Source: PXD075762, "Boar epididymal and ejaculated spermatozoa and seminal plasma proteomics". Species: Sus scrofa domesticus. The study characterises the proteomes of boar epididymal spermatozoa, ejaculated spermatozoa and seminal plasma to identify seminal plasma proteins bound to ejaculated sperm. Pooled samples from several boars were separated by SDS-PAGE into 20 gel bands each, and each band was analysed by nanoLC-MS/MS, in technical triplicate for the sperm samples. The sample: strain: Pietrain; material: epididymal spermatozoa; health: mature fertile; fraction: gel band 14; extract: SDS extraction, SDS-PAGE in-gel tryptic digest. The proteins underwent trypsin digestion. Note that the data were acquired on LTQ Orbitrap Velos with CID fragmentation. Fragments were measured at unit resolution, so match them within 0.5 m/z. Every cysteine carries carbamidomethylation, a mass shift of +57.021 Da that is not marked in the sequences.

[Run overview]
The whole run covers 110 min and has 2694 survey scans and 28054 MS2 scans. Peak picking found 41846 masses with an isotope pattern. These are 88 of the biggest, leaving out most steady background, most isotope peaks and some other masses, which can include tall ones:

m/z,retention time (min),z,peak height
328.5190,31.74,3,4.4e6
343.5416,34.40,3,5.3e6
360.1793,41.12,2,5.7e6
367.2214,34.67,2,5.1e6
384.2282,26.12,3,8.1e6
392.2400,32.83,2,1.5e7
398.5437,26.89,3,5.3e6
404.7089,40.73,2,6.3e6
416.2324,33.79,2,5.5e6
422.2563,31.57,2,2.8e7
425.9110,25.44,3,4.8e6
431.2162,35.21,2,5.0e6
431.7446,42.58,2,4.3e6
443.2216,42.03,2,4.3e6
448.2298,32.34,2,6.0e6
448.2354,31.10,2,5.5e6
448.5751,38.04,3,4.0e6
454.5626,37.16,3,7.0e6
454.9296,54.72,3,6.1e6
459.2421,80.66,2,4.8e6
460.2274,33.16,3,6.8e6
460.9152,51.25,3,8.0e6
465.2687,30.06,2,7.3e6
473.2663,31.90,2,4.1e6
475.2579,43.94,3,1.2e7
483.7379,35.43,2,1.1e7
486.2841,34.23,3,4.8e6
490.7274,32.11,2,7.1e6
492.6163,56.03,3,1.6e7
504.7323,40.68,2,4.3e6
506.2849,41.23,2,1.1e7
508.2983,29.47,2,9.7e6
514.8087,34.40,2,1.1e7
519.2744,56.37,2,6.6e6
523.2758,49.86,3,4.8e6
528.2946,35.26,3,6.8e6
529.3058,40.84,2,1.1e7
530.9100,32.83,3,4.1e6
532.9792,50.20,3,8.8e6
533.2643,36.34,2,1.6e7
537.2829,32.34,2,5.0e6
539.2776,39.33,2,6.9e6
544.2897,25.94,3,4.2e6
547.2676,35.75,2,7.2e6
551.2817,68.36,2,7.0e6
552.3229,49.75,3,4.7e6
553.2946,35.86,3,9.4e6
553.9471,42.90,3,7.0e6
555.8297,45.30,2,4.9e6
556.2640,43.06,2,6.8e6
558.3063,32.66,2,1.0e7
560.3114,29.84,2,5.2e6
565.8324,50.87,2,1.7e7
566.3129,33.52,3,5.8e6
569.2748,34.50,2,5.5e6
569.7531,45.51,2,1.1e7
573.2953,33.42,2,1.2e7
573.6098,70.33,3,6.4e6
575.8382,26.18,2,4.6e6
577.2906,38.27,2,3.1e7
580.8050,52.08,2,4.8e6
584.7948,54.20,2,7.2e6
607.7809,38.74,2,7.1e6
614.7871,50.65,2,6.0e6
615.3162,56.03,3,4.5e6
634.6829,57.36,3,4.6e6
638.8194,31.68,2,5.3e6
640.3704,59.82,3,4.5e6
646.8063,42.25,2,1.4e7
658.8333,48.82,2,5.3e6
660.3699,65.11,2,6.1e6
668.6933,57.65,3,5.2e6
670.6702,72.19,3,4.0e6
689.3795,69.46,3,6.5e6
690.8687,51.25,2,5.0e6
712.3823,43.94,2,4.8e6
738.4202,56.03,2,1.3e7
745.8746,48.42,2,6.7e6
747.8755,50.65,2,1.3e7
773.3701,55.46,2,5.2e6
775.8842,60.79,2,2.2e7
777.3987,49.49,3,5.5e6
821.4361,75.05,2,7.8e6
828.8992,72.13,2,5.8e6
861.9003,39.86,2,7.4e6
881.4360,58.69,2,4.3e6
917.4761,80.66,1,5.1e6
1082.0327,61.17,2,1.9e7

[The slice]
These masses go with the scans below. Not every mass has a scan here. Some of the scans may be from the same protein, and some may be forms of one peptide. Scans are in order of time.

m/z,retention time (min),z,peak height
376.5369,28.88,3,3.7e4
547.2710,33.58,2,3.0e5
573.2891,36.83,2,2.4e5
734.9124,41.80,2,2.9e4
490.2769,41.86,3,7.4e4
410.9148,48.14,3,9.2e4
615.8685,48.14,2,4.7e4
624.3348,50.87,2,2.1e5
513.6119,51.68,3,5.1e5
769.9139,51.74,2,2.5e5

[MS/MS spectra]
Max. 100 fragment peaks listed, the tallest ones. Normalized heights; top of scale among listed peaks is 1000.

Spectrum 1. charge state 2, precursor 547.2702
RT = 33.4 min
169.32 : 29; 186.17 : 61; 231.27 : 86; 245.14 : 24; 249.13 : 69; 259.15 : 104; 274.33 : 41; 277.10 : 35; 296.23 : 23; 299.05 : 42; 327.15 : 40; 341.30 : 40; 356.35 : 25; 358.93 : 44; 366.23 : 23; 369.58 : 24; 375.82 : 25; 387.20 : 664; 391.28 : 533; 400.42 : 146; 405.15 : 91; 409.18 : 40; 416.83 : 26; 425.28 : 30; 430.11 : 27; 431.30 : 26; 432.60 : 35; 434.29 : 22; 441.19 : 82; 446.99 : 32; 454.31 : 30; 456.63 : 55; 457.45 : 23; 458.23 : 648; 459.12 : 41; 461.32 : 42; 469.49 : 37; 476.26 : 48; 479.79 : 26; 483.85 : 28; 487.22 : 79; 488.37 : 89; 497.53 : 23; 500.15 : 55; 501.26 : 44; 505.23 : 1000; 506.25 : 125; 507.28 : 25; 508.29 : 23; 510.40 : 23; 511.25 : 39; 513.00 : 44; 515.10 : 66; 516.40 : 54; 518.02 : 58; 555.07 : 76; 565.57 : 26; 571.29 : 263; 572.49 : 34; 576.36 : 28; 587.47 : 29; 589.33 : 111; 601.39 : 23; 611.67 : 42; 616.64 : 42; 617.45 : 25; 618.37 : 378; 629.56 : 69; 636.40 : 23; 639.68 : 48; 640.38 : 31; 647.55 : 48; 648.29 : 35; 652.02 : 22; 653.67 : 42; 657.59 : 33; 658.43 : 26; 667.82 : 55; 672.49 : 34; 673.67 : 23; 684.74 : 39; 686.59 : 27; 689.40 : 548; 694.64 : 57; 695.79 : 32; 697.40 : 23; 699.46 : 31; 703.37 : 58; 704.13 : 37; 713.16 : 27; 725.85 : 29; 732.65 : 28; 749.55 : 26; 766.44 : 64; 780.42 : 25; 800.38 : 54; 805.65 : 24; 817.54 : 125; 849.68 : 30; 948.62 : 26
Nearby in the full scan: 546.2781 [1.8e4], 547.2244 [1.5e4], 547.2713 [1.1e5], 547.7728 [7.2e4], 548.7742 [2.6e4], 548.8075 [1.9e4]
Proposed peptides:
  EFQALNPM[Oxidation]K (prob. 99%)
Protein: maleylacetoacetate isomerase (GSTZ1, A0A8D1MYG3)
Annotation:
y4	505.23
b3-18	387.20
b4-18	458.23
y6	689.40
y3	391.28
y5	618.37
b5-18	571.29
y4 isotope	506.25
y7	817.54
b5	589.33
b2-18	259.15
b3	405.15
a2	249.13
b6	703.37
b4	476.26
b2	277.10

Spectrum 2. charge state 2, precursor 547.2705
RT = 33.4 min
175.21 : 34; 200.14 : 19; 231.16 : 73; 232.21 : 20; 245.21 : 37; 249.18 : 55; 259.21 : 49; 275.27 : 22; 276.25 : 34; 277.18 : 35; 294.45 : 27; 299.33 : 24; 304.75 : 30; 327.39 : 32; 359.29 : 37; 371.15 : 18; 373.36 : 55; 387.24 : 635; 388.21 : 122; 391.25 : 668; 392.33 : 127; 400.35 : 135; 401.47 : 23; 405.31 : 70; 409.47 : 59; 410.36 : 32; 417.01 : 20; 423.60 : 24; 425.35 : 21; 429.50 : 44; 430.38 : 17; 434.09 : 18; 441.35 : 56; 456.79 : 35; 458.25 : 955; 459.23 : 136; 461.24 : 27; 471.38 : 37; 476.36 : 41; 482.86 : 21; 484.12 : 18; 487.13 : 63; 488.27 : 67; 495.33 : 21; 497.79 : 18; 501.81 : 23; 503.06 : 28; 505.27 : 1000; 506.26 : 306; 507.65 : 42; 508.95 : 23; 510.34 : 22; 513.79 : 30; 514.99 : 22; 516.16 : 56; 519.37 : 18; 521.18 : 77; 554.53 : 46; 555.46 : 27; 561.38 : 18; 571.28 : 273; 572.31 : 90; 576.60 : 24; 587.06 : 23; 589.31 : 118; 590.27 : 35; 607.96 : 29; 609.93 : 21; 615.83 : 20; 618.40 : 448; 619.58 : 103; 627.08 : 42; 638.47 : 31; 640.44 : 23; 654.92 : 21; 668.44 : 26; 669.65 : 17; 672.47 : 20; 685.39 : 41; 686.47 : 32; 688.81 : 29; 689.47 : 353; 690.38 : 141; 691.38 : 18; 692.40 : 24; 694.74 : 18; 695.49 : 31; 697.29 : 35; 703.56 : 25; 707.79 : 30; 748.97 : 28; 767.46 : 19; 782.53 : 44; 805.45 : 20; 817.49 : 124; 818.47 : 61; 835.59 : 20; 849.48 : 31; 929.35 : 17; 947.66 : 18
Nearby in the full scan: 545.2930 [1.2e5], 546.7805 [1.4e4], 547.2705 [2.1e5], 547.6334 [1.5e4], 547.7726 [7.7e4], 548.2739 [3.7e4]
Same precursor as scan 1 and at about the same time. The peaks in common include scan 1's b3, b4, b5, y3, y4, y5, y6 and y7.
Proposed peptides:
  EFQALNPM[Oxidation]K (prob. 99%)
Protein: maleylacetoacetate isomerase (GSTZ1, A0A8D1MYG3)
Annotation:
y4	505.27
b4-18	458.25
y3	391.25
b3-18	387.24
y5	618.40
y6	689.47
y4 isotope	506.26
b5-18	571.28
y6 isotope	690.38
y3 isotope	392.33
y7	817.49
b5	589.31
y5 isotope	619.58
b3	405.31
y4-17	488.27
y7 isotope	818.47
a2	249.18
b2-18	259.21
b7-18	782.53
b4	476.36
b6-18	685.39
b5 isotope	590.27
y2-18	276.25

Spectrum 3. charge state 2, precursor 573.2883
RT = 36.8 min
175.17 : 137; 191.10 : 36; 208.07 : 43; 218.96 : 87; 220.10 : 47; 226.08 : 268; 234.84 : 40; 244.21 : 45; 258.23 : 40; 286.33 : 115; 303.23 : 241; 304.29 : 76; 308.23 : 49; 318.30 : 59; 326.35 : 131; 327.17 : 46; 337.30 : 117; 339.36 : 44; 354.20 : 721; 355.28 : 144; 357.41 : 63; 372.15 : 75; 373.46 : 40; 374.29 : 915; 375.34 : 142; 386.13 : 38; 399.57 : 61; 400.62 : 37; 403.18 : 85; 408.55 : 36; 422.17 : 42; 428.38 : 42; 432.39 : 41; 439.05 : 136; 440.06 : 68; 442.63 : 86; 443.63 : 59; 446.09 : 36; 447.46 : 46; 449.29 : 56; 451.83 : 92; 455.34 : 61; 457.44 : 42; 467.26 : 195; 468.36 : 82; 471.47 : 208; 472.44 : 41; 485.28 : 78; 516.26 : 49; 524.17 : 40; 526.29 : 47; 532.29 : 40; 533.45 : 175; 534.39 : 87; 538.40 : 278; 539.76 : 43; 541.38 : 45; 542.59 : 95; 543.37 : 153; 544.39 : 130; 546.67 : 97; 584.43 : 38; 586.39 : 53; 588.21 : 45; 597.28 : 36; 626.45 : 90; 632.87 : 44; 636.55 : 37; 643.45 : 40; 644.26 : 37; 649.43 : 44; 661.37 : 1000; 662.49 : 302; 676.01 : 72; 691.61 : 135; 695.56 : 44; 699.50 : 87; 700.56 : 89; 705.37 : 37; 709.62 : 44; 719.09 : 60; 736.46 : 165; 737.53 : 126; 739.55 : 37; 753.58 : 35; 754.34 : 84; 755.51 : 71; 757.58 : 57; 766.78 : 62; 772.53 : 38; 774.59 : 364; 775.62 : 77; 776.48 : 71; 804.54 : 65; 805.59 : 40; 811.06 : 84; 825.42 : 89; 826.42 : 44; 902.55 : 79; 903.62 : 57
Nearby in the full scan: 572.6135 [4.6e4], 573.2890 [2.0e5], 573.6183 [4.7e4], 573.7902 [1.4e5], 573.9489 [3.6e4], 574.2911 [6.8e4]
Proposed peptides:
  ENQLTWAQR (prob. 99%)
Protein: maleylacetoacetate isomerase (GSTZ1, A0A8D1MYG3)
Annotation:
y5	661.37
y3	374.29
b3-18	354.20
y6	774.59
y5 isotope	662.49
b2-18	226.08
y2	303.23
b4-18	467.26
b3-18 isotope	355.28
y3 isotope	375.34
y1	175.17
y7^2	451.83
b7-18	825.42
b6-18	754.34
b4-18 isotope	468.36
y7	902.55
b4	485.28
y6 isotope	775.62
b3	372.15
y7 isotope	903.62
b5	586.39
b2	244.21
y5-18	643.45

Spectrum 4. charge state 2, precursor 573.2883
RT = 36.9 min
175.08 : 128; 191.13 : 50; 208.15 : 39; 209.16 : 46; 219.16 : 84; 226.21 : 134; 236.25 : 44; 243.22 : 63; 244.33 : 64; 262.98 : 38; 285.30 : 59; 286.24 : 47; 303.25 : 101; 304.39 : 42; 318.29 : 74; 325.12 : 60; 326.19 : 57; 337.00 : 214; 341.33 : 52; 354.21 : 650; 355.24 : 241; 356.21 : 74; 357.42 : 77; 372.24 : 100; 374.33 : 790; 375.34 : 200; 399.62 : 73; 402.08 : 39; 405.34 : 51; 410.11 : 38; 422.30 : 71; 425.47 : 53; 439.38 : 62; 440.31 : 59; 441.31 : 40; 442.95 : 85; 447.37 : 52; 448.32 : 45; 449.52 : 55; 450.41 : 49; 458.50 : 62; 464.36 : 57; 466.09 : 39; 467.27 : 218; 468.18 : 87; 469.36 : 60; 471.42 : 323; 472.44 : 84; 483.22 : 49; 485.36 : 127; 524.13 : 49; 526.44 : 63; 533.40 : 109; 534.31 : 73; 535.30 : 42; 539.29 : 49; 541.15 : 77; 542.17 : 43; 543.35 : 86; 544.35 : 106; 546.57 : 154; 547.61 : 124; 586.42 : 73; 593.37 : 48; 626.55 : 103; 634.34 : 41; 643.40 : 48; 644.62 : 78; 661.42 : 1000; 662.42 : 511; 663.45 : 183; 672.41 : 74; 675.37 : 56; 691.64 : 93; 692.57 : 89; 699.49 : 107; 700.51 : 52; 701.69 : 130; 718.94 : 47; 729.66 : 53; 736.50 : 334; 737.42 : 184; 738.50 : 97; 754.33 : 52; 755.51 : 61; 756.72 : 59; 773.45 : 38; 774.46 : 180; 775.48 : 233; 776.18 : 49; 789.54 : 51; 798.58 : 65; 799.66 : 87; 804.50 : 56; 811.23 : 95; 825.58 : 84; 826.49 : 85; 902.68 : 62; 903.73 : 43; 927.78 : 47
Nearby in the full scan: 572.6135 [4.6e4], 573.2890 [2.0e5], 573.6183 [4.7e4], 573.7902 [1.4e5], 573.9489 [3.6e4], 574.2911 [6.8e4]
Same precursor as scan 3 and at about the same time. Recurring here: that scan's b3, b4, b5, y1, y2, y3, y5 and y6.
Proposed peptides:
  ENQLTWAQR (prob. 99%)
Protein: maleylacetoacetate isomerase (GSTZ1, A0A8D1MYG3)
Annotation:
y5	661.42
y3	374.33
b3-18	354.21
y5 isotope	662.42
b4-18	467.27
y3 isotope	375.34
y6	774.46
b2-18	226.21
y1	175.08
b4	485.36
y2	303.25
b3	372.24
b4-18 isotope	468.18
y4-17	543.35
b7-17	826.49
b5	586.42
b6-18	754.33
y5-18	643.40

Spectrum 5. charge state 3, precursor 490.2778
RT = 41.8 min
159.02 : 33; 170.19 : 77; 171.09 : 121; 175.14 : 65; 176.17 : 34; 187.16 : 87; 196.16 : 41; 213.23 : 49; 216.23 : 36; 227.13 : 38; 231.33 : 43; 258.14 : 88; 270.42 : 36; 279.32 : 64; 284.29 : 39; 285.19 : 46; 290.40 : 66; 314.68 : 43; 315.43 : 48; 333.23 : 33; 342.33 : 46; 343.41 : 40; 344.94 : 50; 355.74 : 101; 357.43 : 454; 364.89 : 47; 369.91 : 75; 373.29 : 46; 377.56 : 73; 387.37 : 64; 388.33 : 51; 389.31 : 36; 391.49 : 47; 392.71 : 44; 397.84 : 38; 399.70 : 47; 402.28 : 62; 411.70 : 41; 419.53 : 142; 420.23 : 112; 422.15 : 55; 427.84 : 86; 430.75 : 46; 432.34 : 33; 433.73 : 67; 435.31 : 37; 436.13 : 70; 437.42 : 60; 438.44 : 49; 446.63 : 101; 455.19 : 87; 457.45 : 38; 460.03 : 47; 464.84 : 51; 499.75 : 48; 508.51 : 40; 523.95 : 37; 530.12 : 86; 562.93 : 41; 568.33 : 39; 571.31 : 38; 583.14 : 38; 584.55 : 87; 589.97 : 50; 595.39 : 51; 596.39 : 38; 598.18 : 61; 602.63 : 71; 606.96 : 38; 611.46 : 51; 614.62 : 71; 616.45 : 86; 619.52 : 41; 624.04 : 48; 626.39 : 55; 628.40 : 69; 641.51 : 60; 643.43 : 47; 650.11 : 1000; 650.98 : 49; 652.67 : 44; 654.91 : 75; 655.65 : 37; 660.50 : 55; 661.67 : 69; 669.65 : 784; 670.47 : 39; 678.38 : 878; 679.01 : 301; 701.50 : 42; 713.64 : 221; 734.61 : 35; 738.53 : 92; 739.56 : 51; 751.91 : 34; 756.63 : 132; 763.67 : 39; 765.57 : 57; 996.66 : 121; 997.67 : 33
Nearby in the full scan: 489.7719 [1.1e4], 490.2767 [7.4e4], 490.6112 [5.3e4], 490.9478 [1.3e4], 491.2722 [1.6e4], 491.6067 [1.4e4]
Proposed peptides:
  LGSSKPWPEVLQK (prob. 99%)
Protein: Angiotensin-converting enzyme (A0A8D0VCG8)
Annotation:
y11^2	650.11
y12^2	678.38
y12-18^2	669.65
y6^2	357.43
y6	713.64
b7	756.63
y8	996.66
b2	171.09
b7-18	738.53
b3	258.14
y5	616.45
b7-18 isotope	739.56
y8 isotope	997.67

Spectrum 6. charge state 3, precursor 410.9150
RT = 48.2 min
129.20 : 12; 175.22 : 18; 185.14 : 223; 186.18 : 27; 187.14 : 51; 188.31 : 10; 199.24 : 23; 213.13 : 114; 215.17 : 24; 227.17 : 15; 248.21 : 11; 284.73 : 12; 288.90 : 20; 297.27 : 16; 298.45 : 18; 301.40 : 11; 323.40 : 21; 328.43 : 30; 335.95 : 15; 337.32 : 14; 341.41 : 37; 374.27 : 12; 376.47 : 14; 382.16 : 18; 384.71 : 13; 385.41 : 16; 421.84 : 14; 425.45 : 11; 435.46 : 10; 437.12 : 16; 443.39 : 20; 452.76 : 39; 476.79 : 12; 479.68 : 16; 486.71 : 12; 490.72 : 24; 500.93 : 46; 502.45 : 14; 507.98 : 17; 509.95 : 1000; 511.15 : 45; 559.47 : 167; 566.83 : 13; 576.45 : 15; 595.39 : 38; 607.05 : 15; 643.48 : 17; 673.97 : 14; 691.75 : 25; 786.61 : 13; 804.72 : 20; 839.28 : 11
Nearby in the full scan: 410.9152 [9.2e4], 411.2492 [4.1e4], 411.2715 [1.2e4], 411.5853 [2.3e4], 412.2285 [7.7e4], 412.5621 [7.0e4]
Proposed peptides:
  IVDVLDSIKTK (prob. 99%)
Protein: Carbonic anhydrase (CA2, A0A8D0JUY7)
Annotation:
y9^2	509.95
a2	185.14
y10^2	559.47
b2	213.13
y9-18^2	500.93
y8^2	452.76
y6	691.75
y8-18^2	443.39

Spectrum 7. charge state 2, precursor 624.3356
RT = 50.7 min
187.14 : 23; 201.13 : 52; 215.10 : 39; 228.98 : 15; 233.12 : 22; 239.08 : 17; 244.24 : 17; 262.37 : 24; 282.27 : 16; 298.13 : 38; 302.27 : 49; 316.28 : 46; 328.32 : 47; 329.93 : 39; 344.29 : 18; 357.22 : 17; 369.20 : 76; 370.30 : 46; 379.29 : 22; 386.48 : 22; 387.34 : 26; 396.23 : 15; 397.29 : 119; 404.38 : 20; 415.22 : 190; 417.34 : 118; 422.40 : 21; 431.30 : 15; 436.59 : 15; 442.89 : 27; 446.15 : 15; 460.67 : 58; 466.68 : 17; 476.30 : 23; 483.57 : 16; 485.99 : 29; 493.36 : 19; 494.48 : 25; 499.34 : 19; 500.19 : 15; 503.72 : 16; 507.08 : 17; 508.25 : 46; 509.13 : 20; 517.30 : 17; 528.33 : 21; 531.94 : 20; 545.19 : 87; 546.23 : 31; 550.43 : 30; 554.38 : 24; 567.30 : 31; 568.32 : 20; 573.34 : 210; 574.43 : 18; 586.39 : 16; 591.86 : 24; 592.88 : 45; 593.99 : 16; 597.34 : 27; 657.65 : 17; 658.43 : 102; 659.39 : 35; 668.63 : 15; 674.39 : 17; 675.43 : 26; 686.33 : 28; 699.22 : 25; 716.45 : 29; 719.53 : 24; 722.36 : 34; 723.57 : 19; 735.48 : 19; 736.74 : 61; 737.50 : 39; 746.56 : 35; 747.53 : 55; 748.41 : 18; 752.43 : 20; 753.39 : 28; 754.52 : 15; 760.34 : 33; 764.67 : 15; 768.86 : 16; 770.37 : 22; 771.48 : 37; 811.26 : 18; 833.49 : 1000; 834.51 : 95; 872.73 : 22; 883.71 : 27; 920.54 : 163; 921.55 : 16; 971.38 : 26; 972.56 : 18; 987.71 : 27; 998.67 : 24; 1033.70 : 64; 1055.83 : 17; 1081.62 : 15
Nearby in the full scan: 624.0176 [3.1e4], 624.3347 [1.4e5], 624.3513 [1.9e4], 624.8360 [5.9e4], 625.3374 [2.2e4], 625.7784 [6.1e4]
Proposed peptides:
  VDLSPYPTISR (prob. 99%)
Protein: maleylacetoacetate isomerase (GSTZ1, A0A8D1MYG3)
Annotation:
y7	833.49
y5	573.34
b4	415.22
y8	920.54
b4-18	397.29
y7^2	417.34
y7 isotope	834.51
y9	1033.70
b3	328.32
b2	215.10
a4	387.34
b6	675.43
a2	187.14
y4	476.30
y5 isotope	574.43
y8 isotope	921.55

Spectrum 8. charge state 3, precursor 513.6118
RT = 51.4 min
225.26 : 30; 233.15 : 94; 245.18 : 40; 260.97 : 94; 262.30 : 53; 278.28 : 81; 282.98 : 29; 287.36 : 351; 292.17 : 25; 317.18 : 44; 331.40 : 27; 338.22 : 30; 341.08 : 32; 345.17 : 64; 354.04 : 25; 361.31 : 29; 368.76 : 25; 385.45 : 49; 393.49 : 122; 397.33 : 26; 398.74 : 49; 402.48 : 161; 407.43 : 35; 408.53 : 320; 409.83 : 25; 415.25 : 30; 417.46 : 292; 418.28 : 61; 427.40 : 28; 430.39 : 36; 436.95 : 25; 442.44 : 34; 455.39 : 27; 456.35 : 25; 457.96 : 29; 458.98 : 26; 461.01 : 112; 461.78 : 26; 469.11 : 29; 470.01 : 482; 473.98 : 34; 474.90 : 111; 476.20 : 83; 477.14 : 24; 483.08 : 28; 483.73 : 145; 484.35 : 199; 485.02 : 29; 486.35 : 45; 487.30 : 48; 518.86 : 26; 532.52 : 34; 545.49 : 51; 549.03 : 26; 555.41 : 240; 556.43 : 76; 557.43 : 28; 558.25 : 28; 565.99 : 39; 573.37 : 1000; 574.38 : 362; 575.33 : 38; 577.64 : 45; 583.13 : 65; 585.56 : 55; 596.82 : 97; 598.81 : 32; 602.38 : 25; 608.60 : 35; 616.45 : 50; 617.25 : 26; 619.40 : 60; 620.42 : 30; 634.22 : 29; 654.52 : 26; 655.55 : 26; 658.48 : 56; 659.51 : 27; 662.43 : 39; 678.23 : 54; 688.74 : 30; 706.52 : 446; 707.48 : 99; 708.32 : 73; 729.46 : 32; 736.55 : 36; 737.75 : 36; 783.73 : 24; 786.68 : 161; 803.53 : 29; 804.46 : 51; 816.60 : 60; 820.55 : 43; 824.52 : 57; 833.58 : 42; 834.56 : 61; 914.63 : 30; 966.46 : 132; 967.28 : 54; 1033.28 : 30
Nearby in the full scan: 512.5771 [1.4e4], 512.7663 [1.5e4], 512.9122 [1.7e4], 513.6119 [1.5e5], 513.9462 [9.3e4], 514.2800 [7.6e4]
Against scan 7, the neutral mass is about 291.16 Da heavier. Shared peaks include scan 7's y4, y5, y7 and y7^2. Moved by the same mass: that scan's b3 to 619.40 (b5 here), b4 to 706.52 (b6 here), b6 to 966.46 (b8 here).
Proposed peptides:
  YKVDLSPYPTISR (prob. 99%)
Protein: maleylacetoacetate isomerase (GSTZ1, A0A8D1MYG3)
Annotation:
y5	573.37
b6	706.52
y5 isotope	574.38
y5^2	287.36
y7^2	417.46
y5-18	555.41
b7^2	402.48
b8^2	483.73
b8	966.46
b7-18^2	393.49
y8^2	461.01
b8-18^2	474.90
b6 isotope	707.48
y4	476.20
y5-18 isotope	556.43
b5	619.40
b8 isotope	967.28
y2	262.30
y7	833.58
b5 isotope	620.42
b7	803.53
b2	292.17
y4 isotope	477.14

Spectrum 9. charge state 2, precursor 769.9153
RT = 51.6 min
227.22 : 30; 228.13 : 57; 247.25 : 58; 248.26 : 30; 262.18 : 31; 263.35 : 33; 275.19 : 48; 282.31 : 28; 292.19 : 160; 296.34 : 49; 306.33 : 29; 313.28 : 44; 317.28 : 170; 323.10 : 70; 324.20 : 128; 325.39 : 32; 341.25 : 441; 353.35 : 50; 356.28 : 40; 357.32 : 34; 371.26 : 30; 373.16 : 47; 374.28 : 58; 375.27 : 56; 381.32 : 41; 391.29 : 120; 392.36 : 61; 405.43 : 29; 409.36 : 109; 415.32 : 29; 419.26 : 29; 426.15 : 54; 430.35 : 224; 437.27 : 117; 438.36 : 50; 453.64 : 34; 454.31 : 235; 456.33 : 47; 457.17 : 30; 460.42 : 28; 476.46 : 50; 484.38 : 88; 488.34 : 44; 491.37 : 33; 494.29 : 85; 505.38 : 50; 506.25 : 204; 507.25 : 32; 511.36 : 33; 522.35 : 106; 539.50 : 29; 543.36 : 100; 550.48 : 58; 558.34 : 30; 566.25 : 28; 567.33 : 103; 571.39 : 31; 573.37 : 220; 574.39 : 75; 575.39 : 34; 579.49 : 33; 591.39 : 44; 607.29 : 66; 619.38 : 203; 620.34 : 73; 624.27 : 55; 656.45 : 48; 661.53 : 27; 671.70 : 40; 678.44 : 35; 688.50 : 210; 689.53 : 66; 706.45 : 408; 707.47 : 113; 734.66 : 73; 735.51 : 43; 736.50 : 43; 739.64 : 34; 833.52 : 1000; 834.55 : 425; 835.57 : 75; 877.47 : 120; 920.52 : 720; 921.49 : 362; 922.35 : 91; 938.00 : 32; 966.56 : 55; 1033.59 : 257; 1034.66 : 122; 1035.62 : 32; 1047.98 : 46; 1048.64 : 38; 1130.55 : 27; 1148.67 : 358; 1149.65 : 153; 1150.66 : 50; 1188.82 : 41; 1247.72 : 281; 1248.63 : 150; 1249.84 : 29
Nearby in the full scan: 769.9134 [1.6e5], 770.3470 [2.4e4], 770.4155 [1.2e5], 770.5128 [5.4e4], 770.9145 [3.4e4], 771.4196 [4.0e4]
The same neutral mass as scan 8, in a different charge state and at about the same time. Shared peaks include scan 8's b2, b5, b6, b8, y2, y4, y5 and y7.
Proposed peptides:
  YKVDLSPYPTISR (prob. 99%)
Protein: maleylacetoacetate isomerase (GSTZ1, A0A8D1MYG3)
Annotation:
y7	833.52
y8	920.52
y7 isotope	834.55
b6	706.45
y8 isotope	921.49
y10	1148.67
y11	1247.72
y9	1033.59
y5	573.37
y12^2 or b6-18	688.50
b4	506.25
b5	619.38
b2	292.19
y10 isotope	1149.65
y11 isotope	1248.63
y9 isotope	1034.66
b3	391.29
b6 isotope	707.47
y5 isotope	574.39
b5 isotope	620.34
b3-17	374.28
y3	375.27
b8	966.56
y4	476.46
b2-17	275.19
b3-18	373.16
b4-18	488.34
a5	591.39
y6	736.50
a6	678.44
b4 isotope	507.25
y2	262.18
y10-18	1130.55

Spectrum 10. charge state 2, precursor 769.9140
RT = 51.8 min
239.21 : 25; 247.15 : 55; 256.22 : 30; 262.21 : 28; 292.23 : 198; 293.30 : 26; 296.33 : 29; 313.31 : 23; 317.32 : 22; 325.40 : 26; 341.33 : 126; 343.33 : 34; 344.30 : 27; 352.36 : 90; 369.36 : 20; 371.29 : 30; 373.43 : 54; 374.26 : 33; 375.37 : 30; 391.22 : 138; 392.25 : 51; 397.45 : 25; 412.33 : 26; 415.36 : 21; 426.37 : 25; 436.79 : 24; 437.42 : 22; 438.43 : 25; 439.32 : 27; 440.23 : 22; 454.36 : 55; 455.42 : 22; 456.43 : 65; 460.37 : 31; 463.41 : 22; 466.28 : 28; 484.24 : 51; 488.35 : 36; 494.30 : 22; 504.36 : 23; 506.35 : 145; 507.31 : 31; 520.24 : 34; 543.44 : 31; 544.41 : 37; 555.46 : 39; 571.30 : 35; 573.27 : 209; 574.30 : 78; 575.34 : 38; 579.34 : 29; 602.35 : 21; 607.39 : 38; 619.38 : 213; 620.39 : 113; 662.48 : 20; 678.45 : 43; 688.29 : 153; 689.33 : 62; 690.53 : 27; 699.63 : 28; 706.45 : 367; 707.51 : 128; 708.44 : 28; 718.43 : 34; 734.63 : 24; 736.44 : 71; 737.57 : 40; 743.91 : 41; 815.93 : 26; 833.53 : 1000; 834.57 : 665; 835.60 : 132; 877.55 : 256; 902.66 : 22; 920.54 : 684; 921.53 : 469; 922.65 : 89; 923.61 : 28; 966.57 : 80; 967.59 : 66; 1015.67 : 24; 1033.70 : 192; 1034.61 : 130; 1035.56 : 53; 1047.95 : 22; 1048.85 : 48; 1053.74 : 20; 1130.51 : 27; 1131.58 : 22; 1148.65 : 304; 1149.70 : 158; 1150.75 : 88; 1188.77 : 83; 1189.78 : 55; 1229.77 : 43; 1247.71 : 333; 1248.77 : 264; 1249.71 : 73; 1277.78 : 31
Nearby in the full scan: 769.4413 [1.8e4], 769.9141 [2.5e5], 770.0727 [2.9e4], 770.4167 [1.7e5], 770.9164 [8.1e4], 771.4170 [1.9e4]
Same neutral mass as scan 8, in a different charge state and at about the same time. The peaks in common include scan 8's b2, b5, b6, b8, y2, y5 and y7.
Proposed peptides:
  YKVDLSPYPTISR (prob. 99%)
Protein: maleylacetoacetate isomerase (GSTZ1, A0A8D1MYG3)
Annotation:
y7	833.53
y8	920.54
y7 isotope	834.57
y8 isotope	921.53
b6	706.45
y11	1247.71
y10	1148.65
y11 isotope	1248.77
b5	619.38
y5	573.27
b2	292.23
y9	1033.70
y10 isotope	1149.70
y12^2 or b6-18	688.29
b4	506.35
b3	391.22
y9 isotope	1034.61
b6 isotope	707.51
b5 isotope	620.39
b8	966.57
y5 isotope	574.30
y6	736.44
b3 isotope	392.25
a6	678.45
y11-18	1229.77
y6 isotope	737.57
y5-18	555.46
b4-18	488.35
y6-18	718.43
b11	1277.78
b4 isotope	507.31
y2	262.21
y9-18	1015.67
b5-17	602.35

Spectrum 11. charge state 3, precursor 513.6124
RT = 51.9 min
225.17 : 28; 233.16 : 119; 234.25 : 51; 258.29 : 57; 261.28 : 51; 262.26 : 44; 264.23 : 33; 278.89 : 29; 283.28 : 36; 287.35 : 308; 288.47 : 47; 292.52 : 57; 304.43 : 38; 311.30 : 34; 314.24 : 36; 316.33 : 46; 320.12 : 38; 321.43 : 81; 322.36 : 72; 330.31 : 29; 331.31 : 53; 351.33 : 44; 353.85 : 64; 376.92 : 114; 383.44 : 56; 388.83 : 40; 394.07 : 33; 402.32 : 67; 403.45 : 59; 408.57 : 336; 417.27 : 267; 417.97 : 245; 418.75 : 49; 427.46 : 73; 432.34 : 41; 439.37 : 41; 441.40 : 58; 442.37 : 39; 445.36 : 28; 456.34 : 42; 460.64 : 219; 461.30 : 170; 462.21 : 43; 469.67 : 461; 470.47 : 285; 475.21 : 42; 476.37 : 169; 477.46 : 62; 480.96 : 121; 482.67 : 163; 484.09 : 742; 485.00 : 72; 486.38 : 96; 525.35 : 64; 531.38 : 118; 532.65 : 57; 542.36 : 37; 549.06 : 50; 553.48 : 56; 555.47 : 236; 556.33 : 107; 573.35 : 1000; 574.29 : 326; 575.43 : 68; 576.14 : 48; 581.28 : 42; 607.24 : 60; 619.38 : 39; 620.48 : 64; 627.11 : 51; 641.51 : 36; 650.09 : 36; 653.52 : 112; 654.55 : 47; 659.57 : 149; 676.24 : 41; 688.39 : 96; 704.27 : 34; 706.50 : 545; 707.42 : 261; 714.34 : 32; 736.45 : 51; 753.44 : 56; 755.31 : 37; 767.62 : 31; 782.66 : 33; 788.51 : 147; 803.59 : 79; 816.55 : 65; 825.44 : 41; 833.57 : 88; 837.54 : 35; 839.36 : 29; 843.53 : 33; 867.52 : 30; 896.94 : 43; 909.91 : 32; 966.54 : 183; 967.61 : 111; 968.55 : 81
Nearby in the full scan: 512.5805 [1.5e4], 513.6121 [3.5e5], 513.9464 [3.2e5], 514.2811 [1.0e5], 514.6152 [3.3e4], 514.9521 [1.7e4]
Same neutral mass as scan 9, at another charge and at about the same time. Recurring here: scan 9's b5, b6, b8, y4, y5, y6 and y7.
Proposed peptides:
  YKVDLSPYPTISR (prob. 99%)
Protein: maleylacetoacetate isomerase (GSTZ1, A0A8D1MYG3)
Annotation:
y5	573.35
b8^2	484.09
b6	706.50
y5 isotope	574.29
y5^2	287.35
y7^2	417.27
b6 isotope	707.42
y5-18	555.47
y8^2	460.64
b8	966.54
y4	476.37
b8 isotope	967.61
y5-18 isotope	556.33
y12^2 or b6-18	688.39
y7	833.57
b7	803.59
y4 isotope	477.46
y6	736.45
b5	619.38
a2	264.23

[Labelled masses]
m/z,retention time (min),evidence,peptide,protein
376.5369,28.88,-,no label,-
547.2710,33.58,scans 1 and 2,EFQALNPM[Oxidation]K,GSTZ1
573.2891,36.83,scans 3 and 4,ENQLTWAQR,GSTZ1
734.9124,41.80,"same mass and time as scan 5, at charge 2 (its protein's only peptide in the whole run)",LGSSKPWPEVLQK,Angiotensin-converting enzyme (A0A8D0VCG8) (rests on one peptide)
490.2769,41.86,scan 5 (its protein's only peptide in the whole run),LGSSKPWPEVLQK,Angiotensin-converting enzyme (A0A8D0VCG8) (rests on one peptide)
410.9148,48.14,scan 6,IVDVLDSIKTK,CA2
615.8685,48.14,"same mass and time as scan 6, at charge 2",IVDVLDSIKTK,CA2
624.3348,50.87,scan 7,VDLSPYPTISR,GSTZ1
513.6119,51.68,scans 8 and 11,YKVDLSPYPTISR,GSTZ1
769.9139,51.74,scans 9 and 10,YKVDLSPYPTISR,GSTZ1

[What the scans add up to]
- Scans 1, 2, 3, 4, 7, 8, 9, 10 and 11: 4 peptides of maleylacetoacetate isomerase (GSTZ1, A0A8D1MYG3). These scans cover residues 80-88, 156-164 and 207-219 of its 247 residues.